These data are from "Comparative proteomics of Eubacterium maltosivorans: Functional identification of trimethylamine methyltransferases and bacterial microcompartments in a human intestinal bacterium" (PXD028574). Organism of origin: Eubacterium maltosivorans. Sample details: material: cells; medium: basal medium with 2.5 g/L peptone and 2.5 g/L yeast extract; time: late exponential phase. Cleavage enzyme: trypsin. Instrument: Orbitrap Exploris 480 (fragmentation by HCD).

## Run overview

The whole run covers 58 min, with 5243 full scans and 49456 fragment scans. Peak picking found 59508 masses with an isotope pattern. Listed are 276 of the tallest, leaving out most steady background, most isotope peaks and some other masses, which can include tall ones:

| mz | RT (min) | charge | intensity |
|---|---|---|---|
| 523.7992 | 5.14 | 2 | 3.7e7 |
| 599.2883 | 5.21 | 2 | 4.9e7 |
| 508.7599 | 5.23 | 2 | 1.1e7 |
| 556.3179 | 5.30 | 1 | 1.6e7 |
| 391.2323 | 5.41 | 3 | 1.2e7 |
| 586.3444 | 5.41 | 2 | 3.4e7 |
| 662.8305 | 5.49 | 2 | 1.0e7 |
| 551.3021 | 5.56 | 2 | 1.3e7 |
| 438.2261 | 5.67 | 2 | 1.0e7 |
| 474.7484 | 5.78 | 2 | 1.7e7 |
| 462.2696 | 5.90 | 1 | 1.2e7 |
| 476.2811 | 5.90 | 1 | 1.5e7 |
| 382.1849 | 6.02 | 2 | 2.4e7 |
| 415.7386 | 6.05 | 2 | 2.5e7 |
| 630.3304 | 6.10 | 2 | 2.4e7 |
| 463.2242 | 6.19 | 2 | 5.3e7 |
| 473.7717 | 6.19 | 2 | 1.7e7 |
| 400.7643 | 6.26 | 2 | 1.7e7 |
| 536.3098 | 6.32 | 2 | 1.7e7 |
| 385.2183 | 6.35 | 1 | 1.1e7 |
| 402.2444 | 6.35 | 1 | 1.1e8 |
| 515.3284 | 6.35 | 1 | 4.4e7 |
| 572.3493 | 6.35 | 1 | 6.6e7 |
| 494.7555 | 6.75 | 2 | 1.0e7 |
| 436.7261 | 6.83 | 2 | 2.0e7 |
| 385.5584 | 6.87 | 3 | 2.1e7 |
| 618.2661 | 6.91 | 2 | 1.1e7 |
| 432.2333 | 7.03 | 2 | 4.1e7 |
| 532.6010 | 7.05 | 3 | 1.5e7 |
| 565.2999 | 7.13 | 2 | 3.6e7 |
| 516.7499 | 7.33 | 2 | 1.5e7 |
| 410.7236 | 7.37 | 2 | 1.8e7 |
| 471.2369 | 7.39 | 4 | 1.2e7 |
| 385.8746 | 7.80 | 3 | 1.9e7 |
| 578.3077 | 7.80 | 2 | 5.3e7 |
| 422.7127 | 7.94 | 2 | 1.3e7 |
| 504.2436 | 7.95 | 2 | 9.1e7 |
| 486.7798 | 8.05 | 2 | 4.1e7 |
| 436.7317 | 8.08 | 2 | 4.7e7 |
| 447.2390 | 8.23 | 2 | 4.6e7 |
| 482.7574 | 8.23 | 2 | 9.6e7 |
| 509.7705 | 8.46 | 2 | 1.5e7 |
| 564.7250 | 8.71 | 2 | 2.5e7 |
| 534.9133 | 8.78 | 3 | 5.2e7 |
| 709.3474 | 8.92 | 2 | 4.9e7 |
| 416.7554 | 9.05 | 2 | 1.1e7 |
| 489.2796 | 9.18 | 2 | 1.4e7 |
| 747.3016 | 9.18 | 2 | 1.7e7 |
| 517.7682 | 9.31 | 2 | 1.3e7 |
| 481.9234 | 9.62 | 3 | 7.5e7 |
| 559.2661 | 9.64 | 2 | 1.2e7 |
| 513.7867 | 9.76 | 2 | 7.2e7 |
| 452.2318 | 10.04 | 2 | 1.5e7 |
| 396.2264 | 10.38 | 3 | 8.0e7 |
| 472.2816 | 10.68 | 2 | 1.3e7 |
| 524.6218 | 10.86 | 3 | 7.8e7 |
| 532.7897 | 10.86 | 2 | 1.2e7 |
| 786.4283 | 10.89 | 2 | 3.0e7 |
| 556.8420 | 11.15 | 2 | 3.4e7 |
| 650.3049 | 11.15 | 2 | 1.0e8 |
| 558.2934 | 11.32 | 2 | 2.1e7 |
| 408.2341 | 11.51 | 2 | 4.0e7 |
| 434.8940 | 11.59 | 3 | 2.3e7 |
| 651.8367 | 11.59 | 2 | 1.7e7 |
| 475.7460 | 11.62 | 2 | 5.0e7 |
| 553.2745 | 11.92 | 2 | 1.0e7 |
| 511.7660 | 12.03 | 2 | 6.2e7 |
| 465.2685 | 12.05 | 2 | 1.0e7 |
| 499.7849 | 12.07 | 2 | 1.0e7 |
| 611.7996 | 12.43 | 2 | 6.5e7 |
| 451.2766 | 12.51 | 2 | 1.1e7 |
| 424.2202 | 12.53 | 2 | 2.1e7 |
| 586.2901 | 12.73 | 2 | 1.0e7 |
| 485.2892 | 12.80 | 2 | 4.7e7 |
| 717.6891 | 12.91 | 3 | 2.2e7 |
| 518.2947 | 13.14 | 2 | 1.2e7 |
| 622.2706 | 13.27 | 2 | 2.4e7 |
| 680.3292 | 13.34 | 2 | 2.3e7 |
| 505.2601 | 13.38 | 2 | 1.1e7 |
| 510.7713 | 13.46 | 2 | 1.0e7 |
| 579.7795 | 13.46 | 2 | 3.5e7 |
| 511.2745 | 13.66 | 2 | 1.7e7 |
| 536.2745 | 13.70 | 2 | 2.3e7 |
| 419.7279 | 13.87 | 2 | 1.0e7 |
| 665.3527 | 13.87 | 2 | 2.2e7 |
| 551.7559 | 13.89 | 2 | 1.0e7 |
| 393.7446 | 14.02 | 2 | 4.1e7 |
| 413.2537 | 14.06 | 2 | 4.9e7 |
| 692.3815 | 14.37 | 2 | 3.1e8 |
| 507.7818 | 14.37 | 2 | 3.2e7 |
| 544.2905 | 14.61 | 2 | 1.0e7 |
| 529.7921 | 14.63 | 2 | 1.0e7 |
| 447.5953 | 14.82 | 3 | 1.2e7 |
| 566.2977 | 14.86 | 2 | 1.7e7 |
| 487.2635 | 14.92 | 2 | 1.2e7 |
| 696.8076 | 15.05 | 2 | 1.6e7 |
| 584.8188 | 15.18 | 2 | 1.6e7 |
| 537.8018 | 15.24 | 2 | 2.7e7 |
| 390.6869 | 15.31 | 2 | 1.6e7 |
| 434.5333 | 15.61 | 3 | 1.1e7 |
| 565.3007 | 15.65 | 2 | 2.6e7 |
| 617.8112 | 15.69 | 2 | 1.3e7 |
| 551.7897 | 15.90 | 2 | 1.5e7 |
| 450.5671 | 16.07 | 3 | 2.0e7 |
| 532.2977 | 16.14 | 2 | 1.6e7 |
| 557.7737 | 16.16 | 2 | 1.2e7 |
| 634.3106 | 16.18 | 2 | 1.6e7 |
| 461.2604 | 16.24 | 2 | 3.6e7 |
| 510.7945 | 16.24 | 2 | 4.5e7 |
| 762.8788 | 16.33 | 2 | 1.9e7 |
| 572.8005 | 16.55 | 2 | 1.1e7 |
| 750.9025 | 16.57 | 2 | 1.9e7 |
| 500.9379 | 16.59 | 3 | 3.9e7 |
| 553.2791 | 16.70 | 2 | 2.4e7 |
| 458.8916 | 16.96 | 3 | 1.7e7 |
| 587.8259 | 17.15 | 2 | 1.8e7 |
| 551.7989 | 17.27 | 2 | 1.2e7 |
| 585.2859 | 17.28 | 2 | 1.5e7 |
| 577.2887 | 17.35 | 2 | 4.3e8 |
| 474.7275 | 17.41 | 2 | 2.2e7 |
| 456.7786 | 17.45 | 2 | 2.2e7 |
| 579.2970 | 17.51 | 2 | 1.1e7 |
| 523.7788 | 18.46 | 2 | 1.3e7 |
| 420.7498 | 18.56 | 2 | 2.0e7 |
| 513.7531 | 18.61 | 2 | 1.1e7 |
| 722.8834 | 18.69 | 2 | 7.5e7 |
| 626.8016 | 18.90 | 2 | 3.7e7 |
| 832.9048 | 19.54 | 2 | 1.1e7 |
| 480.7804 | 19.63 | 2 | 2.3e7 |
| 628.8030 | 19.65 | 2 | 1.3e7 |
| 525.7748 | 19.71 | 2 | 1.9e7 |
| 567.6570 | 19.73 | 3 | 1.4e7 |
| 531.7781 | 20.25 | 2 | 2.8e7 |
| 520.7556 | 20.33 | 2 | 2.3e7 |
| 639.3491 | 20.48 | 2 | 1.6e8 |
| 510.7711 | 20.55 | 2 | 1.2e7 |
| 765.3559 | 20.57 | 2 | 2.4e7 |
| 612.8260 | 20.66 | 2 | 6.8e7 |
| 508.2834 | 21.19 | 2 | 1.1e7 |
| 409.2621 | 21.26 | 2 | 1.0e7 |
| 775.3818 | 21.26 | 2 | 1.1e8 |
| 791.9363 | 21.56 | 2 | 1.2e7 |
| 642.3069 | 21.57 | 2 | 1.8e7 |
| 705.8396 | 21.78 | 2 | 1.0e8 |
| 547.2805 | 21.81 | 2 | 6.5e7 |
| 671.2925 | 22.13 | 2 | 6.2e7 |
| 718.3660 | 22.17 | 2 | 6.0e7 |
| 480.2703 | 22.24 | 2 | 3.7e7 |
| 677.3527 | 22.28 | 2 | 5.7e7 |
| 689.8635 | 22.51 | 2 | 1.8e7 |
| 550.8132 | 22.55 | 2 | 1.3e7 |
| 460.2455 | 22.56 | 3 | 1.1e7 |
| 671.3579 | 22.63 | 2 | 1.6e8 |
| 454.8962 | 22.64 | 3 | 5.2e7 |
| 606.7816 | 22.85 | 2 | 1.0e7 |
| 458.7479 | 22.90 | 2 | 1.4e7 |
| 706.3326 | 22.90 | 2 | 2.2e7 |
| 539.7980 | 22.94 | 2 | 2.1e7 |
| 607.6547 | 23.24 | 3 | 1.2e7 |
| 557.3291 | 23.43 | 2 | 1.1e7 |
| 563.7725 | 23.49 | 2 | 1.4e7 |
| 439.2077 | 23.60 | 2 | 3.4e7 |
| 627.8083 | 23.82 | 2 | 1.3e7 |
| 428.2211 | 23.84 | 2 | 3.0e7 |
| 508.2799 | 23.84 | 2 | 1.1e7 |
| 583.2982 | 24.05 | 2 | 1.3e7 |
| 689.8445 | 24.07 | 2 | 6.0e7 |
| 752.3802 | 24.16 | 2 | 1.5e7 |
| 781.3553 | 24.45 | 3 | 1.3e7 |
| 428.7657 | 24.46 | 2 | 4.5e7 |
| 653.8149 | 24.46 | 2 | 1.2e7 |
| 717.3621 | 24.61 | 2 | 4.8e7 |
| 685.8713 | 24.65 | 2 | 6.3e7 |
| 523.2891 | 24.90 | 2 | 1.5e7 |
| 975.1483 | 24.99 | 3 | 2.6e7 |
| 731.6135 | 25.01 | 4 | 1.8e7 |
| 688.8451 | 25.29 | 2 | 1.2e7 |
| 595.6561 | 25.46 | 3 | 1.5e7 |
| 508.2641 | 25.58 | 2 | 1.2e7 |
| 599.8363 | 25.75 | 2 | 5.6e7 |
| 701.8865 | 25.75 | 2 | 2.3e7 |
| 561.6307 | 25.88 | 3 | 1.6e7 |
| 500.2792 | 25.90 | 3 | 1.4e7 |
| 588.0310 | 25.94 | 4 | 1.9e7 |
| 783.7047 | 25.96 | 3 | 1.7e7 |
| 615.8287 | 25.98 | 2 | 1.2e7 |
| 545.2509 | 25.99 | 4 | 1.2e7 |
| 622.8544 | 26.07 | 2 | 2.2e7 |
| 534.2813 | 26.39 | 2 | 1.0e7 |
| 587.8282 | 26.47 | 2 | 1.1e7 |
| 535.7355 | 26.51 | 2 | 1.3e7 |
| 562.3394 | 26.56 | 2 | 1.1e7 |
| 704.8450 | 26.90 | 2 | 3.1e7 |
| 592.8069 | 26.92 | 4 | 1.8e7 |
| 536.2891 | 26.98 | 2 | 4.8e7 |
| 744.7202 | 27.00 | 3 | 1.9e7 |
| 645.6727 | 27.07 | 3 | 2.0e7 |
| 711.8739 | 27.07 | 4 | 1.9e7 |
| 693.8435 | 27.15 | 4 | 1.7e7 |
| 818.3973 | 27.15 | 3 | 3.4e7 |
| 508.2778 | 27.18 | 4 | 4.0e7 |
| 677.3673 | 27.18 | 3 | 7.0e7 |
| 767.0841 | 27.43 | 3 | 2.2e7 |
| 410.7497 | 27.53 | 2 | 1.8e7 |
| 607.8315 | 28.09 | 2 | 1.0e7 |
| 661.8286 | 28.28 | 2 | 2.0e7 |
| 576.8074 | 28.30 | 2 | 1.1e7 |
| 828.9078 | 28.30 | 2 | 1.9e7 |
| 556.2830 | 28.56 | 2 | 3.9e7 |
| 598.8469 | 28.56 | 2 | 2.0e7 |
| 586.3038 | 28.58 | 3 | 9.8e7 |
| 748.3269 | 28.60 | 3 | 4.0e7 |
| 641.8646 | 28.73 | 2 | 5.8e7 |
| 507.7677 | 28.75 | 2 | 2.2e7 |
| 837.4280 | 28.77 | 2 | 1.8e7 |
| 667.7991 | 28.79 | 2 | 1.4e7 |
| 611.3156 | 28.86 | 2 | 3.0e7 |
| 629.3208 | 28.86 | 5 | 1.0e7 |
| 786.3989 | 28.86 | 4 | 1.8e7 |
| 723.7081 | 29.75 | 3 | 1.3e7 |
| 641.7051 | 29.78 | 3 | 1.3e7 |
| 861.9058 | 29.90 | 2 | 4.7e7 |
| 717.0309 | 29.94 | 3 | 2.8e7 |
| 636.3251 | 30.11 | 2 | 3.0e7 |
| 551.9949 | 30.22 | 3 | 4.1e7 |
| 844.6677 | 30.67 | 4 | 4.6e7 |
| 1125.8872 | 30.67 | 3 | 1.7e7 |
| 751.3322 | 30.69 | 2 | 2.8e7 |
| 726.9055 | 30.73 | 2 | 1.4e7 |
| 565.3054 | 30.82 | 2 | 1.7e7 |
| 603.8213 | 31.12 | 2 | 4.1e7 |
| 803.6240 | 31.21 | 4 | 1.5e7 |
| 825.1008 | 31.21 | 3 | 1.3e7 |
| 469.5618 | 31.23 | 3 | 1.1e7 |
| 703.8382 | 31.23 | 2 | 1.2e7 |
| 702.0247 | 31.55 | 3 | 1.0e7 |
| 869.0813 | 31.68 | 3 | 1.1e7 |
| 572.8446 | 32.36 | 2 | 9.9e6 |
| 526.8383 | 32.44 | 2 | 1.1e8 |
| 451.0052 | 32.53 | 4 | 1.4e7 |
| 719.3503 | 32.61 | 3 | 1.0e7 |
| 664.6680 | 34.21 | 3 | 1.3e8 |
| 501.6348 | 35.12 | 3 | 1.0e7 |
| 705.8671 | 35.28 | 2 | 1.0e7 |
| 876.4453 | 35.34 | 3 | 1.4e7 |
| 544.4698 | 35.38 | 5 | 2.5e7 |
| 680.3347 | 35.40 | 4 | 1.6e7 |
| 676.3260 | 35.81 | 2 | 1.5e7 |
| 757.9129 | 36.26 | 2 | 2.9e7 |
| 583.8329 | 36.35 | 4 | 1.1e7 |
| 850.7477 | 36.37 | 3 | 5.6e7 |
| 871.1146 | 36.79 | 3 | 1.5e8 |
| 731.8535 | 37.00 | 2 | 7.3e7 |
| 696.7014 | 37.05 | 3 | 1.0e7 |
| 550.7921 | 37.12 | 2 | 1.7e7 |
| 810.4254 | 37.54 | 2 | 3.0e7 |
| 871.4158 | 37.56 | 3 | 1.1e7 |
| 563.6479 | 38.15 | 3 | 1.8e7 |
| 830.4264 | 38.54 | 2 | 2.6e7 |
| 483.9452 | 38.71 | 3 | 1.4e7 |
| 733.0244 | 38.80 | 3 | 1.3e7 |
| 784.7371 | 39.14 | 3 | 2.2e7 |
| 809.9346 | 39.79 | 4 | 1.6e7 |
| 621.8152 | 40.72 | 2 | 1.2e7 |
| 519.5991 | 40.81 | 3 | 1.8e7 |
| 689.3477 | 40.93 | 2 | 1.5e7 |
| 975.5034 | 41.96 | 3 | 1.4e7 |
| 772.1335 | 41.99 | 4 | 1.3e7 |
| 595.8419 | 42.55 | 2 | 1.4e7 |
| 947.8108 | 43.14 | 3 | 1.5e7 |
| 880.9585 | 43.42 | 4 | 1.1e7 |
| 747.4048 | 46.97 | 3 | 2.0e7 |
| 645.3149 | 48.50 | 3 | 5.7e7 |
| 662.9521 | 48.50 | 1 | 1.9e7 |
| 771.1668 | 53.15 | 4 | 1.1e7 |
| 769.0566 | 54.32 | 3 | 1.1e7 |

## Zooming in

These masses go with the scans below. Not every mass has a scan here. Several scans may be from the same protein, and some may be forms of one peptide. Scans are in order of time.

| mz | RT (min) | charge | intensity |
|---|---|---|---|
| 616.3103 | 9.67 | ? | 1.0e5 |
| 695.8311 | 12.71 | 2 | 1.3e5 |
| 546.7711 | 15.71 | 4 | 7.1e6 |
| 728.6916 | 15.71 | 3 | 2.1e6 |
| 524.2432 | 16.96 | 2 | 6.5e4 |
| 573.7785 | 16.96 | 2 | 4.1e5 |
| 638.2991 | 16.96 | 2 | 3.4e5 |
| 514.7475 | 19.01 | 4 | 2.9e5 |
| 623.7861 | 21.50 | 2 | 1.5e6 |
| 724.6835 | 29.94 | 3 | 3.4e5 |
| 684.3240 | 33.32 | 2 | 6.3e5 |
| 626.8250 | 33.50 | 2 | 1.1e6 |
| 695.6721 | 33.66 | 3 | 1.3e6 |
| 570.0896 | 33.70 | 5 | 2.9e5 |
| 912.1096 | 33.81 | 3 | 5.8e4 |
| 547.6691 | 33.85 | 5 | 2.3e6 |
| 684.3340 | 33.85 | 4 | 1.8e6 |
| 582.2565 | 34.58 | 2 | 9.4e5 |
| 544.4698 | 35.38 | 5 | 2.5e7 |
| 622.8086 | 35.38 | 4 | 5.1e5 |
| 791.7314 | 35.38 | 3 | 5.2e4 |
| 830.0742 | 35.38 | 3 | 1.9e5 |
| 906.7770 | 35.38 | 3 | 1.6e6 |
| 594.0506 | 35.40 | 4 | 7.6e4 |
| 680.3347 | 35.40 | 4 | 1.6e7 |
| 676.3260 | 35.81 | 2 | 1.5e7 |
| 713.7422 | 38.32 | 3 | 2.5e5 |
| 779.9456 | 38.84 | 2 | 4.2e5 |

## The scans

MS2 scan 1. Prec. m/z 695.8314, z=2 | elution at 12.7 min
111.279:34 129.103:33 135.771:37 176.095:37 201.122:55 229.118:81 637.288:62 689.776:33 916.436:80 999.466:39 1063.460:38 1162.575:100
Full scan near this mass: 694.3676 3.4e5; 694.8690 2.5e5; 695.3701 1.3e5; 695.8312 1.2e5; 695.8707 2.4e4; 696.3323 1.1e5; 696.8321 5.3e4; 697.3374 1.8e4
Peptide call: VEVM(+15.99)DYEAYKK, probable, 90%
Protein: Pyruvate:ferredoxin oxidoreductase (nifJ, A0A4P9C5U9)
Fragment assignments: y1-H2O (129.10), a2 (201.12), b2 (229.12), y10-H2O 2+ (637.29), y7 (916.44), y8 (1063.46)

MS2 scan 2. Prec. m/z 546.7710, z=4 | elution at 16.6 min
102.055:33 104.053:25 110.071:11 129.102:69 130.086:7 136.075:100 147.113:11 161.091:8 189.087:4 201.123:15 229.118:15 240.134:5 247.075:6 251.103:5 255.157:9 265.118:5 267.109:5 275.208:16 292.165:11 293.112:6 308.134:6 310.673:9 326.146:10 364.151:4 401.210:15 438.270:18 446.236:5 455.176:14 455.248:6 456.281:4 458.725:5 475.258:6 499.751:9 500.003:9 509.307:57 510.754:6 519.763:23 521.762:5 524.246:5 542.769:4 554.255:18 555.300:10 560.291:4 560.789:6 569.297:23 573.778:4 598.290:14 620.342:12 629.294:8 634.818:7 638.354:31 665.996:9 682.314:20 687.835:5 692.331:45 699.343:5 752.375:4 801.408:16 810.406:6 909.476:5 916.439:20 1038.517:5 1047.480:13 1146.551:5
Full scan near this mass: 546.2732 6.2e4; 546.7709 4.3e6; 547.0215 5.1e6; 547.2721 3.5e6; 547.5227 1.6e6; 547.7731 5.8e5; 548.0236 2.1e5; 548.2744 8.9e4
Peptide call: TSHEVQKVEVMDYEAYKK, confident, 99%
Protein: Pyruvate:ferredoxin oxidoreductase (nifJ, A0A4P9C5U9)
Fragment assignments: immonium E (102.06), immonium M (104.05), immonium H (110.07), y1-H2O (129.10), y1-NH3 (130.09), immonium Y (136.08), y1 (147.11), a2 (161.09), b2 (189.09), int(EV-CO) (201.12), int(EV) (229.12), int(MD) (247.08), y4 2+ (255.16), int(YE-CO) (265.12), int(HE) (267.11), y2 (275.21), int(YK) (292.17), int(YE) (293.11), b3-H2O (308.13), y5-H2O 2+ (310.67), b3 (326.15), int(YEA) (364.15), y6 2+ (401.21), y3 (438.27), b8-H2O 2+ (446.24), int(KVEV) (456.28), y7 2+ (458.73), y16 4+ (499.75), y16 4+ 13C (500.00), y4 (509.31), b9-H2O 2+ (510.75), b9 2+ (519.76), y8 2+ (524.25), b5 (554.26), b10-H2O 2+ (560.29), b10-NH3 2+ (560.79), b10 2+ (569.30), y9 2+ (573.78), y5-H2O (620.34), y10-H2O 2+ (629.29), b11 2+ (634.82), y5 (638.35), y16 3+ (666.00), b6 (682.31), y11 2+ (687.84), b12 2+ (692.33), y6 (801.41), b7 (810.41), b8 (909.48), y7 (916.44), b9 (1038.52), y8 (1047.48), y9 (1146.55)

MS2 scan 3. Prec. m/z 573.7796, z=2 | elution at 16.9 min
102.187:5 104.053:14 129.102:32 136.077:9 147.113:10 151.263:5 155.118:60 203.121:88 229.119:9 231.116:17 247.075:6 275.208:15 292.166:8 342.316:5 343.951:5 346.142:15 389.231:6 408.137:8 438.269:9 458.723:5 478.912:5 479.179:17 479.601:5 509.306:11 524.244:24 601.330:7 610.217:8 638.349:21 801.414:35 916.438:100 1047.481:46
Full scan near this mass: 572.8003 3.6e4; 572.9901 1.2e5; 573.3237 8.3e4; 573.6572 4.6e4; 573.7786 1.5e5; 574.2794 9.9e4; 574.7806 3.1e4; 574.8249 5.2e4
Compared with scan 2, this peptide measures about 1037.51 Da lighter. Shared peaks include scan 2's y3, y4, y5, y6, y7, y7 2+, y8 and y8 2+.
Peptide call: VMDYEAYKK, confident, 99%
Protein: Pyruvate:ferredoxin oxidoreductase (nifJ, A0A4P9C5U9)
Fragment assignments: immonium M (104.05), y1-H2O (129.10), immonium Y (136.08), y1 (147.11), a2 (203.12), b2 (231.12), int(MD) (247.08), y2 (275.21), int(YK) (292.17), b3 (346.14), int(DYE) (408.14), y3 (438.27), y7 2+ (458.72), int(DYEA) (479.18), y4 (509.31), y8 2+ (524.24), y5 (638.35), y6 (801.41), y7 (916.44), y8 (1047.48)

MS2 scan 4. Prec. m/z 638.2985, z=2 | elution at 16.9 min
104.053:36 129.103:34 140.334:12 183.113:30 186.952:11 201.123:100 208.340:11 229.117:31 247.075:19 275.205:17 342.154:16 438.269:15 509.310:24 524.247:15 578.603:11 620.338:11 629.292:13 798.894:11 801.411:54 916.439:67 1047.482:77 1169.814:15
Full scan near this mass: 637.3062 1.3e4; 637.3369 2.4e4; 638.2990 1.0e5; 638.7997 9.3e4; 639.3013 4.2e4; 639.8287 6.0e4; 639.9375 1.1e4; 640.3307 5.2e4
Relative to scan 3, the neutral mass is about 129.04 Da heavier. The two peak together, so the shorter may have broken off the longer in the ion source. Shared peaks include scan 3's y2, y3, y4, y6, y7, y8 and y8 2+.
Peptide call: EVMDYEAYKK, confident, 99%
Protein: Pyruvate:ferredoxin oxidoreductase (nifJ, A0A4P9C5U9)
Fragment assignments: immonium M (104.05), y1-H2O (129.10), a2 (201.12), b2 (229.12), int(MD) (247.08), y2 (275.21), b3-H2O (342.15), y3 (438.27), y4 (509.31), y8 2+ (524.25), y5-H2O (620.34), precursor-H2O 2+ (629.29), y6 (801.41), y7 (916.44), y8 (1047.48)

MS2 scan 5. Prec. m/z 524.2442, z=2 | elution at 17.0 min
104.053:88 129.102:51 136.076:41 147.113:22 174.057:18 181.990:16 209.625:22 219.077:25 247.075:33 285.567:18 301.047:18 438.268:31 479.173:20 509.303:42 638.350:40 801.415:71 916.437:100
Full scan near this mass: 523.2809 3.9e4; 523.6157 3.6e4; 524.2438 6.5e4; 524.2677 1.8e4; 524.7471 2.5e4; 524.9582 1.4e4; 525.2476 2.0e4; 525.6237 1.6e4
Against scan 3, the neutral mass is about 99.07 Da lighter. The two peak together, so the shorter may have broken off the longer in the ion source. Shared peaks include that scan's y1, y3, y4, y5, y6 and y7. Moved by the same mass: that scan's b3 to 247.08 (b2 here).
Peptide call: MDYEAYKK, confident, 99%
Protein: Pyruvate:ferredoxin oxidoreductase (nifJ, A0A4P9C5U9)
Fragment assignments: immonium M (104.05), y1-H2O (129.10), immonium Y (136.08), y1 (147.11), a2 (219.08), b2 (247.08), y3 (438.27), int(DYEA) (479.17), y4 (509.30), y5 (638.35), y6 (801.42), y7 (916.44)

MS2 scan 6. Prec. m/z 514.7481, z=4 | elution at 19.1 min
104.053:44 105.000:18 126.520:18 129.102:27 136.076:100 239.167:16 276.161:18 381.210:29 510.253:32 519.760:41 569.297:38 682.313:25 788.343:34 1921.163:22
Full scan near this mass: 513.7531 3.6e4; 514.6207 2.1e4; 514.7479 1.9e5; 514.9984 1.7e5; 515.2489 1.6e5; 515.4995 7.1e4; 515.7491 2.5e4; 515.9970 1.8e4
Against scan 2, this peptide measures about 128.09 Da lighter. The peaks in common include scan 2's b6, b9 2+ and b10 2+. Moved by the same mass: that scan's y4 to 381.21 (y3 here), y5 to 510.25 (y4 here), y7 to 788.34 (y6 here).
Peptide call: TSHEVQKVEVMDYEAYK, probable, 90%
Protein: Pyruvate:ferredoxin oxidoreductase (nifJ, A0A4P9C5U9)
Fragment assignments: immonium M (104.05), y1-H2O (129.10), immonium Y (136.08), y3 (381.21), y4 (510.25), b9 2+ (519.76), b10 2+ (569.30), b6 (682.31), y6 (788.34)

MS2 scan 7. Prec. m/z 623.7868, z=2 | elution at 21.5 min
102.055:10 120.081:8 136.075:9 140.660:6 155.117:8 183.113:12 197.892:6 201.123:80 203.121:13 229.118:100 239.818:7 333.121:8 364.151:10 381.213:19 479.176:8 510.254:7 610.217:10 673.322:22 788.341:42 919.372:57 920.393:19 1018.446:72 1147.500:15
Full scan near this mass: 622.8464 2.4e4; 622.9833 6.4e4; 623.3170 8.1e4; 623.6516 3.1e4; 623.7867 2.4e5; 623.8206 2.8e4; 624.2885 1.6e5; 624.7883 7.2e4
Relative to scan 6, the neutral mass is about 809.40 Da lighter. Recurring here: that scan's y3, y4 and y6.
Peptide call: VEVMDYEAYK, confident, 99%
Protein: Pyruvate:ferredoxin oxidoreductase (nifJ, A0A4P9C5U9)
Fragment assignments: immonium E (102.06), immonium Y (136.08), a2 (201.12), b2 (229.12), int(YEA) (364.15), y3 (381.21), int(DYEA) (479.18), y4 (510.25), y5 (673.32), y6 (788.34), y7 (919.37), y8 (1018.45), y9 (1147.50)

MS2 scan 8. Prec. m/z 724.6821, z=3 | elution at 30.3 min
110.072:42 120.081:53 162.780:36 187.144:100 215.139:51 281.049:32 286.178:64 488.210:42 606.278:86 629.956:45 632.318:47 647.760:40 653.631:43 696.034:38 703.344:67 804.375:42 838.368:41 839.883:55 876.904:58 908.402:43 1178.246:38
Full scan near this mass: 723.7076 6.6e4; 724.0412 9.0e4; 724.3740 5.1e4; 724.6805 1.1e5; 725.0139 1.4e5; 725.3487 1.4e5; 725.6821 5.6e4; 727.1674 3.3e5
Peptide call: TLAAHALSIFGDHGDVM(+15.99)AC(+71.04)R, unlikely, 35%
Protein: Pyruvate:ferredoxin oxidoreductase (nifJ, A0A4P9C5U9), if the peptide is right
Fragment assignments: immonium H (110.07), immonium F (120.08), a2 (187.14), b2 (215.14), b3 (286.18), y8 2+ (488.21), y11 2+ (647.76), precursor-CH4SO 3+ (703.34), y14 2+ (804.38), y7 (838.37), y15 2+ (839.88), y16 2+ (908.40)

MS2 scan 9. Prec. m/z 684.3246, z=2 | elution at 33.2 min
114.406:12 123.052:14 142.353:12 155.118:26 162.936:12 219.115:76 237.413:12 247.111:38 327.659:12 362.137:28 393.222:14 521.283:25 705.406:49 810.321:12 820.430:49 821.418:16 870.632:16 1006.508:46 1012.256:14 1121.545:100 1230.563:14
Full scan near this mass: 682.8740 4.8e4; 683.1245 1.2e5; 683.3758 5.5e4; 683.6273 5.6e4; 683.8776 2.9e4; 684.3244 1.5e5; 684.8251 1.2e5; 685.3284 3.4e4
Peptide call: M(+15.99)VDWDAIQAFR, confident, 99%
Protein: Pyruvate:ferredoxin oxidoreductase (nifJ, A0A4P9C5U9)
Fragment assignments: a2 (219.12), b2 (247.11), b3 (362.14), y3 (393.22), y4 (521.28), y6 (705.41), y7 (820.43), y8 (1006.51), y9 (1121.55)

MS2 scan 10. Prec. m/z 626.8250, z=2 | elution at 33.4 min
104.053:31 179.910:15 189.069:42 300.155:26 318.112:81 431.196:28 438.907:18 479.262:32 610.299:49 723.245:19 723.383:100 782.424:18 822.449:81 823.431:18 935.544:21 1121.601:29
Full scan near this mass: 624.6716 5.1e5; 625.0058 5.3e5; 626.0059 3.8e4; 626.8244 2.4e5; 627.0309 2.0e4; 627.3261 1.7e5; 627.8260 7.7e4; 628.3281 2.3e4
Peptide call: MGELVLMGGAFK, confident, 99%
Protein: Nucleoside hydrolase (CPZ25_003450, A0A4P9C732)
Fragment assignments: immonium M (104.05), b2 (189.07), int(GEL) (300.16), b3 (318.11), b4 (431.20), y5 (479.26), y6 (610.30), y7 (723.38), y8 (822.45), y9 (935.54), y11 (1121.60)

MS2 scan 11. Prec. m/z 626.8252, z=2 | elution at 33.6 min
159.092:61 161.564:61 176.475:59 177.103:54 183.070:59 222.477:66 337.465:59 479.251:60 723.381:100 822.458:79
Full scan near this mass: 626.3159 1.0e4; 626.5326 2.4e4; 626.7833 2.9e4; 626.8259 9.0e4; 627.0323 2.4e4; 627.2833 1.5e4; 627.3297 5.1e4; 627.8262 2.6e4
Peptide call: MGELVLMGGAFK, possible, 60%
Protein: Nucleoside hydrolase (CPZ25_003450, A0A4P9C732), if the peptide is right
Fragment assignments: y7 (723.38), y8 (822.46)

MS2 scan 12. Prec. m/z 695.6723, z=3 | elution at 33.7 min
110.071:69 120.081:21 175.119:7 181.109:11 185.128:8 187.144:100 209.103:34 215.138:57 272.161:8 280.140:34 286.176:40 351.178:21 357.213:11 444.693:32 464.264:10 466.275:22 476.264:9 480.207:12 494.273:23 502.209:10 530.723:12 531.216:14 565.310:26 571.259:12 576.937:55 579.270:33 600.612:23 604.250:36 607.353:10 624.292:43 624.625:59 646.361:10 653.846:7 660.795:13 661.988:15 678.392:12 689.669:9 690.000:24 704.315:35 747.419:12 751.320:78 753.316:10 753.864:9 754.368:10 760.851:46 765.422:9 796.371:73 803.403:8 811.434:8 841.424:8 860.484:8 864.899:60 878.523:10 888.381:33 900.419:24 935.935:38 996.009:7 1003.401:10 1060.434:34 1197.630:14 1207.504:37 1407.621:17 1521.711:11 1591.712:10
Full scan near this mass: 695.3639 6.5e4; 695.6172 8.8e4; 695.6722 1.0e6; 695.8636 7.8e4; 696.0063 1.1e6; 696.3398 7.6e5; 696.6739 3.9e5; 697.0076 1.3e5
Peptide call: TLAAHALSIFGDHGDVMACR, confident, 99%
Protein: Pyruvate:ferredoxin oxidoreductase (nifJ, A0A4P9C5U9)
Fragment assignments: immonium H (110.07), immonium F (120.08), y1 (175.12), int(AH-CO) (181.11), int(LA) (185.13), a2 (187.14), int(AH) (209.10), b2 (215.14), int(ALS) (272.16), int(AAH) (280.14), b3 (286.18), int(AAHA) (351.18), b4 (357.21), y8 2+ (444.69), a5 (466.28), b5-H2O (476.26), y4 (480.21), b5 (494.27), y9 2+ (502.21), y10 2+ (530.72), b6 (565.31), y5 (579.27), y17 3+ (600.61), y11 2+ (604.25), y18 3+ (624.29), y18 3+ 13C (624.63), y12 2+ (660.80), y19 3+ (661.99), b7 (678.39), precursor-H2O 3+ (689.67), precursor-NH3 3+ (690.00), y13 2+ (704.32), b8-H2O (747.42), y7 (751.32), b15 2+ (753.86), b15 2+ 13C (754.37), y14 2+ (760.85), b8 (765.42), y15 2+ (796.37), b16 2+ (803.40), b9-H2O (860.48), y16 2+ (864.90), b9 (878.52), y8 (888.38), y17 2+ (900.42), y18 2+ (935.94), y9 (1003.40), y10 (1060.43), b12 (1197.63), y11 (1207.50), y13 (1407.62), y15 (1591.71)

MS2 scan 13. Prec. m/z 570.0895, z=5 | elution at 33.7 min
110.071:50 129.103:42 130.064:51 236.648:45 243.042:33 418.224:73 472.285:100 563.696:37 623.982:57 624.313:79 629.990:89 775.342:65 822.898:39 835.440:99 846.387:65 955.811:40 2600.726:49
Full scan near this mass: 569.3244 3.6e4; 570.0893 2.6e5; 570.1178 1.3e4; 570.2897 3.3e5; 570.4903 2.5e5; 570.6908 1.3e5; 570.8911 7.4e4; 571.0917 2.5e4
Peptide call: KMVDWDAIQAFRDHALNPEHPVTR, possible, 60%
Protein: Pyruvate:ferredoxin oxidoreductase (nifJ, A0A4P9C5U9), if the peptide is right
Fragment assignments: immonium H (110.07), y4 2+ (236.65), y7 2+ (418.22), y4 (472.29), y16 3+ (629.99), b6 (775.34), y7 (835.44), b7 (846.39)

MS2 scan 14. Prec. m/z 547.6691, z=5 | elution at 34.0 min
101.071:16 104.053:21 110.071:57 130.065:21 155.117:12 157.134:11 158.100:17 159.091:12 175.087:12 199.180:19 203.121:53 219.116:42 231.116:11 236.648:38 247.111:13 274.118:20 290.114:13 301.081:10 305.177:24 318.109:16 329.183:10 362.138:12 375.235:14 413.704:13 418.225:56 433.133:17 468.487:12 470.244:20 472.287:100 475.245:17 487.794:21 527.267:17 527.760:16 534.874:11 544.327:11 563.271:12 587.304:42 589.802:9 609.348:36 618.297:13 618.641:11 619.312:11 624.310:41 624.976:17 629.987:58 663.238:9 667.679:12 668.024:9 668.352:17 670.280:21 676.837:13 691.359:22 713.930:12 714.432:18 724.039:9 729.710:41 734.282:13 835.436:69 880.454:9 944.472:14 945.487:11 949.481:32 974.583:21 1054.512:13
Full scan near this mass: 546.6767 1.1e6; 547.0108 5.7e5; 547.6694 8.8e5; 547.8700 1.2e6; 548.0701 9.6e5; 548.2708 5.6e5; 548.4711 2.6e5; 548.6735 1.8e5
Peptide call: M(+15.99)VDWDAIQAFRDHALNPEHPVTR, confident, 99%
Protein: Pyruvate:ferredoxin oxidoreductase (nifJ, A0A4P9C5U9)
Fragment assignments: immonium Q (101.07), immonium M (104.05), immonium H (110.07), immonium W (159.09), a2 (219.12), y4 2+ (236.65), b2 (247.11), y5 2+ (305.18), b3 (362.14), y3 (375.24), y7 2+ (418.23), y4 (472.29), y8 2+ (475.25), y15 3+ (587.30), y5 (609.35), y16 3+ (629.99), b5 (663.24), y17 3+ (667.68), b6-CH4SO (670.28), y18 3+ (691.36), y19 3+ (729.71), b6 (734.28), y7 (835.44), y15 2+ (880.45), y16 2+ (944.47), y8 (949.48)

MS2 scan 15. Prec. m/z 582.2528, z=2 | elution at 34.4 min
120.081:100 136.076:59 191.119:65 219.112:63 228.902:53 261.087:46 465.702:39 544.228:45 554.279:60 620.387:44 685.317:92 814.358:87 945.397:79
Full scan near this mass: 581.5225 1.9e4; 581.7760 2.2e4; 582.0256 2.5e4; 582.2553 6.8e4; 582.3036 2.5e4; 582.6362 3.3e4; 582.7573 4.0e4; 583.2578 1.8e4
Peptide call: AFMEMFMTR, confident, 99%
Protein: Nucleoside hydrolase (CPZ25_003450, A0A4P9C732)
Fragment assignments: immonium F (120.08), a2 (191.12), b2 (219.11), y4 (554.28), y5 (685.32), y6 (814.36), y7 (945.40)

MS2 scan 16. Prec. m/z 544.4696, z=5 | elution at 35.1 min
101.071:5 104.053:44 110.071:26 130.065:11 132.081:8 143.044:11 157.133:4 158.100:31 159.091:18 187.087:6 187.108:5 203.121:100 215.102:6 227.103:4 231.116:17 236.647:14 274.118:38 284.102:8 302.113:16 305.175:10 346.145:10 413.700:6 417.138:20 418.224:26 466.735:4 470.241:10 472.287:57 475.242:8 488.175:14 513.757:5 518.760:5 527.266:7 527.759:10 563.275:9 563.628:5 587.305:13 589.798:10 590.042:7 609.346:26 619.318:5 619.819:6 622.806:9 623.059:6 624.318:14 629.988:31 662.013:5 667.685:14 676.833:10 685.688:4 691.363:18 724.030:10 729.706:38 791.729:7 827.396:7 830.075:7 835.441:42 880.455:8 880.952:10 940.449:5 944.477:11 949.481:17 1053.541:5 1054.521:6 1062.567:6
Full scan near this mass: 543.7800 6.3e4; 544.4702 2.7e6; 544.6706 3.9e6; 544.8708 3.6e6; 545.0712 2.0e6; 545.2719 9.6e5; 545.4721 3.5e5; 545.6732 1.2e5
Against scan 14, the neutral mass is about 16.00 Da lighter. Recurring here: scan 14's y8 2+, y15 2+, y15 3+, y16 2+, y16 3+, y17 3+, y18 3+ and y19 3+. Moved by the same mass: scan 14's b2 to 231.12, b3 to 346.15.
Peptide call: MVDWDAIQAFRDHALNPEHPVTR, confident, 99%
Protein: Pyruvate:ferredoxin oxidoreductase (nifJ, A0A4P9C5U9)
Fragment assignments: immonium Q (101.07), immonium M (104.05), immonium H (110.07), immonium W (159.09), int(VD-CO) (187.11), a2 (203.12), int(VD) (215.10), int(PE) (227.10), b2 (231.12), y4 2+ (236.65), int(DW-CO) (274.12), int(DW) (302.11), y5 2+ (305.18), b3 (346.15), int(DWD) (417.14), y7 2+ (418.22), y8-NH3 2+ (466.74), y4 (472.29), y8 2+ (475.24), int(DWDA) (488.18), y14 3+ (563.63), y15 3+ (587.31), y5 (609.35), y16 3+ (629.99), y17 3+ (667.69), y18 3+ (691.36), y19 3+ (729.71), y20 3+ (791.73), y21 3+ (830.08), y7 (835.44), y15 2+ (880.46), y15 2+ 13C (880.95), y16 2+ (944.48), y8 (949.48), y9 (1062.57)

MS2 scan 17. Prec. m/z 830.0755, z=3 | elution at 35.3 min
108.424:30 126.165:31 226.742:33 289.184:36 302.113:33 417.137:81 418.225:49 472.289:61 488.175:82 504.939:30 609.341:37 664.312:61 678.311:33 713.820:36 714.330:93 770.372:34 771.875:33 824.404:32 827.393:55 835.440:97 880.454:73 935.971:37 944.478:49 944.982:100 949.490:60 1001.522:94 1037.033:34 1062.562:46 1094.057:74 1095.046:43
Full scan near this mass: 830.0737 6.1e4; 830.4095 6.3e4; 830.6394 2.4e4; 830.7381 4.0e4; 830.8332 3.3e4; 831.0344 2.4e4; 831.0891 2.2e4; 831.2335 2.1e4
Relative to scan 16, this peptide measures about 230.11 Da lighter. The two peak together, so the shorter may have broken off the longer in the ion source. The peaks in common include that scan's y4, y5, y7, y7 2+, y8, y9, y15 2+ and y16 2+.
Peptide call: DWDAIQAFRDHALNPEHPVTR, confident, 99%
Protein: Pyruvate:ferredoxin oxidoreductase (nifJ, A0A4P9C5U9)
Fragment assignments: b2 (302.11), b3 (417.14), y7 2+ (418.23), y4 (472.29), b4 (488.18), y5 (609.34), b11 2+ (678.31), b12 2+ (713.82), b13 2+ (770.37), precursor-NH3 3+ (824.40), b14 2+ (827.39), y7 (835.44), y15 2+ (880.45), y16-NH3 2+ (935.97), y16 2+ (944.48), y16 2+ 13C (944.98), y8 (949.49), y9 (1062.56), y19 2+ (1094.06)

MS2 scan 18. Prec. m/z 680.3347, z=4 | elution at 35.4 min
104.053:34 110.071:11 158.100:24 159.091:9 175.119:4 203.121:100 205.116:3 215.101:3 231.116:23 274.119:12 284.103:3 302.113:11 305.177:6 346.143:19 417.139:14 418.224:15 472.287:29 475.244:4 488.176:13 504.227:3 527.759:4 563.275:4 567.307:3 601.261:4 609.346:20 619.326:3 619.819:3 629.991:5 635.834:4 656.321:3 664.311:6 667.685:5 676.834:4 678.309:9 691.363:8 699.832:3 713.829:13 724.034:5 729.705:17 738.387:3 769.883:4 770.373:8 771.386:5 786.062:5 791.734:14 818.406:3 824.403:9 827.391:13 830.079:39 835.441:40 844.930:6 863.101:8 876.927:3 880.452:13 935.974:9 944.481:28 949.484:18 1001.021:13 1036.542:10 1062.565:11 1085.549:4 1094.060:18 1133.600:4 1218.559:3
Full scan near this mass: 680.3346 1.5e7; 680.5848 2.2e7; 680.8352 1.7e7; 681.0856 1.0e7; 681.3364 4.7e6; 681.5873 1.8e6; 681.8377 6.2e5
The same neutral mass as scan 16, in a different charge state and at about the same time. Recurring here: that scan's y15 2+, y16 2+, y16 3+, y17 3+, y18 3+, y19 3+, y20 3+ and y21 3+.
Peptide call: MVDWDAIQAFRDHALNPEHPVTR, confident, 99%
Protein: Pyruvate:ferredoxin oxidoreductase (nifJ, A0A4P9C5U9)
Fragment assignments: immonium M (104.05), immonium H (110.07), immonium W (159.09), y1 (175.12), a2 (203.12), int(VD) (215.10), b2 (231.12), int(DW-CO) (274.12), int(DW) (302.11), y5 2+ (305.18), b3 (346.14), int(DWD) (417.14), y7 2+ (418.22), y4 (472.29), y8 2+ (475.24), int(DWDA) (488.18), y10 2+ (567.31), y5 (609.35), y16 3+ (629.99), y11 2+ (635.83), y17 3+ (667.69), y18 3+ (691.36), y19 3+ (729.71), y6 (738.39), y20 3+ (791.73), y21 3+ (830.08), y7 (835.44), y14 2+ (844.93), y22 3+ (863.10), y15 2+ (880.45), y16-NH3 2+ (935.97), y16 2+ (944.48), y8 (949.48), y17 2+ (1001.02), y18 2+ (1036.54), y9 (1062.57), y19-NH3 2+ (1085.55), y19 2+ (1094.06), y10 (1133.60)

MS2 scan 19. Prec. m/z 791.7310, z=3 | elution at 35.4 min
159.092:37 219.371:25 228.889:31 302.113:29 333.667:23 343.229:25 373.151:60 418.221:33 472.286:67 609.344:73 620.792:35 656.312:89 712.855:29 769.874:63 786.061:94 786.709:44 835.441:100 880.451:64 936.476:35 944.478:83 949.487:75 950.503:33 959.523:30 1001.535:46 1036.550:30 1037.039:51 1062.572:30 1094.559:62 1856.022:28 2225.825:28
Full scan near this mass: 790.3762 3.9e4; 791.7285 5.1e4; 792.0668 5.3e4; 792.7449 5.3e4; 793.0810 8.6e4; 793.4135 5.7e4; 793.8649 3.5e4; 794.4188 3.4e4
Against scan 17, this peptide measures about 115.03 Da lighter. The two peak together, so the shorter may have broken off the longer in the ion source. Shared peaks include that scan's y4, y5, y7, y7 2+, y8, y9, y15 2+ and y16 2+. Moved by the same mass, divided by the ion's charge: scan 17's b4 to 373.15 (b3 here), b11 2+ to 620.79 (b10 2+ here), b12 2+ to 656.31 (b11 2+ here), b13 2+ to 712.86 (b12 2+ here), b14 2+ to 769.87 (b13 2+ here).
Peptide call: WDAIQAFRDHALNPEHPVTR, confident, 99%
Protein: Pyruvate:ferredoxin oxidoreductase (nifJ, A0A4P9C5U9)
Fragment assignments: immonium W (159.09), b2 (302.11), b3 (373.15), y7 2+ (418.22), y4 (472.29), y5 (609.34), b10 2+ (620.79), b11 2+ (656.31), b12 2+ (712.86), b13 2+ (769.87), precursor-NH3 3+ (786.06), y7 (835.44), y15 2+ (880.45), y16 2+ (944.48), y8 (949.49), y18 2+ (1036.55), y9 (1062.57)

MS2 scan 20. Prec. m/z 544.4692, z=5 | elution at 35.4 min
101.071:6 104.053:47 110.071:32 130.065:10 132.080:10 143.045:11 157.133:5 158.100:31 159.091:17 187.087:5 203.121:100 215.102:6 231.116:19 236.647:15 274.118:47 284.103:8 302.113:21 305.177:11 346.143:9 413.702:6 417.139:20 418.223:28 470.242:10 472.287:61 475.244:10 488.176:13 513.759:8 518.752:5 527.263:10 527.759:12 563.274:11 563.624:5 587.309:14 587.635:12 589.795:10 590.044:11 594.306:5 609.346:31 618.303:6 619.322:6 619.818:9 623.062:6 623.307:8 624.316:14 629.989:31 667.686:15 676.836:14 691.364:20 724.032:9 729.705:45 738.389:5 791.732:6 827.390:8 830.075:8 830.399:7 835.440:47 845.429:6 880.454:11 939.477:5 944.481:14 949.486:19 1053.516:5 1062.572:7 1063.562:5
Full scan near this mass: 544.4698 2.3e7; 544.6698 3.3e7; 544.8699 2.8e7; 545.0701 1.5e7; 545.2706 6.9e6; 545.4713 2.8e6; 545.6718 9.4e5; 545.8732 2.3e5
Same neutral mass as scan 18, in a different charge state and at about the same time. Recurring here: that scan's y15 2+, y16 2+, y16 3+, y17 3+, y18 3+, y19 3+, y20 3+ and y21 3+.
Peptide call: MVDWDAIQAFRDHALNPEHPVTR, confident, 99%
Protein: Pyruvate:ferredoxin oxidoreductase (nifJ, A0A4P9C5U9)
Fragment assignments: immonium Q (101.07), immonium M (104.05), immonium H (110.07), immonium W (159.09), a2 (203.12), int(VD) (215.10), b2 (231.12), y4 2+ (236.65), int(DW-CO) (274.12), int(DW) (302.11), y5 2+ (305.18), b3 (346.14), int(DWD) (417.14), y7 2+ (418.22), y4 (472.29), y8 2+ (475.24), int(DWDA) (488.18), y14 3+ (563.62), y15 3+ (587.31), y5 (609.35), y16 3+ (629.99), y17 3+ (667.69), y18 3+ (691.36), y19 3+ (729.71), y6 (738.39), y20 3+ (791.73), y21 3+ (830.08), y7 (835.44), y15 2+ (880.45), y16 2+ (944.48), y8 (949.49), y9 (1062.57)

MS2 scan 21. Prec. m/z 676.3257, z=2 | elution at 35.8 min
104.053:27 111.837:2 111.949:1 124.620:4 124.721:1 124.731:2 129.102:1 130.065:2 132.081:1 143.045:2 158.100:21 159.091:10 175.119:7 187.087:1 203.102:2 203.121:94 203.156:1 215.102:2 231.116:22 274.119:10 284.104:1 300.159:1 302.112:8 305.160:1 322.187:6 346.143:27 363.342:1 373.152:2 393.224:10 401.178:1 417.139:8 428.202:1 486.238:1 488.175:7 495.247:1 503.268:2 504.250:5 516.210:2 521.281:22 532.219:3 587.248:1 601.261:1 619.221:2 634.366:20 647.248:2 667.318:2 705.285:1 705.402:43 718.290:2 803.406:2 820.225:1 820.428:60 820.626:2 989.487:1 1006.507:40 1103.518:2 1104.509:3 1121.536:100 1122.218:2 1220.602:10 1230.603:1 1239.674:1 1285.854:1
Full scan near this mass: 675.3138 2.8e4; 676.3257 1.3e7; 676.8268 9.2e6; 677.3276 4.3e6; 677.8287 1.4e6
Relative to scan 9, this peptide measures about 16.00 Da lighter. The peaks in common include that scan's y3, y4, y6, y7, y8 and y9. Shifted by that mass: that scan's b2 to 231.12, b3 to 346.14.
Peptide call: MVDWDAIQAFR, confident, 99%
Protein: Pyruvate:ferredoxin oxidoreductase (nifJ, A0A4P9C5U9)
Fragment assignments: immonium M (104.05), immonium W (159.09), y1 (175.12), a2 (203.12), int(VD) (215.10), b2 (231.12), int(DW-CO) (274.12), int(DW) (302.11), y2-NH3 (305.16), y2 (322.19), b3 (346.14), int(WDA) (373.15), y3 (393.22), int(VDW) (401.18), int(DWD) (417.14), int(DWDA) (488.18), y8-NH3 2+ (495.25), y4-NH3 (504.25), int(VDWD) (516.21), y4 (521.28), b4 (532.22), y5 (634.37), b5 (647.25), precursor-H2O 2+ (667.32), y6 (705.40), b6 (718.29), y7-NH3 (803.41), y7 (820.43), y8-NH3 (989.49), y8 (1006.51), y9-H2O (1103.52), y9-NH3 (1104.51), y9 (1121.54), y10 (1220.60)

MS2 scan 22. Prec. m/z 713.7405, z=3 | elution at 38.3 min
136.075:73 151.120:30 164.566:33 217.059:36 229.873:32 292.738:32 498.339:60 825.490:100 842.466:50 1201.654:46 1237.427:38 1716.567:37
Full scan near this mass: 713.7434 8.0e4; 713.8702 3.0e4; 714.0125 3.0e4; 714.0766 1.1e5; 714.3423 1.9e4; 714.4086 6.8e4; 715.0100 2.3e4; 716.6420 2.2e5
Peptide call: VMNRLDIPVYLGAAQPLLR, possible, 60%
Protein: Nucleoside hydrolase (CPZ25_003450, A0A4P9C732), if the peptide is right
Fragment assignments: immonium Y (136.08), y4 (498.34), y8 (825.49), b7 (842.47), b10 (1201.65)

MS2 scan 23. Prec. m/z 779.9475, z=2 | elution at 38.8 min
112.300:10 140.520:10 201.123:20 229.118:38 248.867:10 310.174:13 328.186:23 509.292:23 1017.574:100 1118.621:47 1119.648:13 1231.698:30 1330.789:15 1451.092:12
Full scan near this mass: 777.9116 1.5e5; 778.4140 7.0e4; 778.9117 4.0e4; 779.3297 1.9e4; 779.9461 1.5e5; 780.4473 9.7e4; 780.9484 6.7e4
Peptide call: EVVLTPNYIELLR, probable, 90%
Protein: Nucleoside hydrolase (CPZ25_003450, A0A4P9C732)
Fragment assignments: a2 (201.12), b2 (229.12), b3-H2O (310.17), b3 (328.19), y8 2+ (509.29), y8 (1017.57), y9 (1118.62), y10 (1231.70), y11 (1330.79)

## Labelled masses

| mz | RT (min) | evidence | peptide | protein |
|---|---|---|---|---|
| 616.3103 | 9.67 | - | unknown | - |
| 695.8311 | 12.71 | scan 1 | VEVM(+15.99)DYEAYKK | nifJ |
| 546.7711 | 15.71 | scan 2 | TSHEVQKVEVMDYEAYKK | nifJ |
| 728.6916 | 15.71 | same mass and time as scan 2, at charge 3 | TSHEVQKVEVMDYEAYKK | nifJ |
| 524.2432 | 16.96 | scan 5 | MDYEAYKK | nifJ |
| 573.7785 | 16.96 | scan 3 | VMDYEAYKK | nifJ |
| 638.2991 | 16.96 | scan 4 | EVMDYEAYKK | nifJ |
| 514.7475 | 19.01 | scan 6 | TSHEVQKVEVMDYEAYK | nifJ |
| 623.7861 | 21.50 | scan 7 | VEVMDYEAYK | nifJ |
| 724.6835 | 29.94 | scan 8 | TLAAHALSIFGDHGDVM(+15.99)AC(+71.04)R (only a guess) | nifJ, if the peptide is right |
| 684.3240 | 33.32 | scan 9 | M(+15.99)VDWDAIQAFR | nifJ |
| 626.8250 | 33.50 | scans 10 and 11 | MGELVLMGGAFK | Nucleoside hydrolase (A0A4P9C732) |
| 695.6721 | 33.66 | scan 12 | TLAAHALSIFGDHGDVMACR | nifJ |
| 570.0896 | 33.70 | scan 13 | KMVDWDAIQAFRDHALNPEHPVTR (uncertain) | nifJ, if the peptide is right |
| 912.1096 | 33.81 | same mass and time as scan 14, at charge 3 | M(+15.99)VDWDAIQAFRDHALNPEHPVTR | nifJ |
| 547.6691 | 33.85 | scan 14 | M(+15.99)VDWDAIQAFRDHALNPEHPVTR | nifJ |
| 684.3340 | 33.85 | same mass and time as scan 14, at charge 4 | M(+15.99)VDWDAIQAFRDHALNPEHPVTR | nifJ |
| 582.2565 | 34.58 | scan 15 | AFMEMFMTR | Nucleoside hydrolase (A0A4P9C732) |
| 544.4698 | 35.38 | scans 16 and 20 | MVDWDAIQAFRDHALNPEHPVTR | nifJ |
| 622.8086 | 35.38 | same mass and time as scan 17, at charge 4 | DWDAIQAFRDHALNPEHPVTR | nifJ |
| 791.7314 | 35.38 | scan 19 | WDAIQAFRDHALNPEHPVTR | nifJ |
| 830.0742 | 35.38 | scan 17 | DWDAIQAFRDHALNPEHPVTR | nifJ |
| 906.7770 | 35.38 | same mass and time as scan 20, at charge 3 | MVDWDAIQAFRDHALNPEHPVTR | nifJ |
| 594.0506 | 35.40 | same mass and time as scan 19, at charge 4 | WDAIQAFRDHALNPEHPVTR | nifJ |
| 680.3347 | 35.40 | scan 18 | MVDWDAIQAFRDHALNPEHPVTR | nifJ |
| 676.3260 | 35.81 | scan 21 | MVDWDAIQAFR | nifJ |
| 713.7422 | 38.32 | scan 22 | VMNRLDIPVYLGAAQPLLR (uncertain) | Nucleoside hydrolase (A0A4P9C732), if the peptide is right |
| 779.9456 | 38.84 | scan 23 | EVVLTPNYIELLR | Nucleoside hydrolase (A0A4P9C732) |

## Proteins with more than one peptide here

- Scans 1, 2, 3, 4, 5, 6, 7, 9, 12, 14, 16, 17, 18, 19, 20 and 21: 12 peptides of Pyruvate:ferredoxin oxidoreductase (nifJ, A0A4P9C5U9). These scans cover residues 115-134 and 176-216 of its 1178 residues. Scans 8 and 13 may belong here too.
- Scans 10, 15 and 23: 3 peptides of Nucleoside hydrolase (CPZ25_003450, A0A4P9C732). These scans cover residues 144-155, 196-208 and 298-306 of its 327 residues. Scans 11 and 22 may belong here too.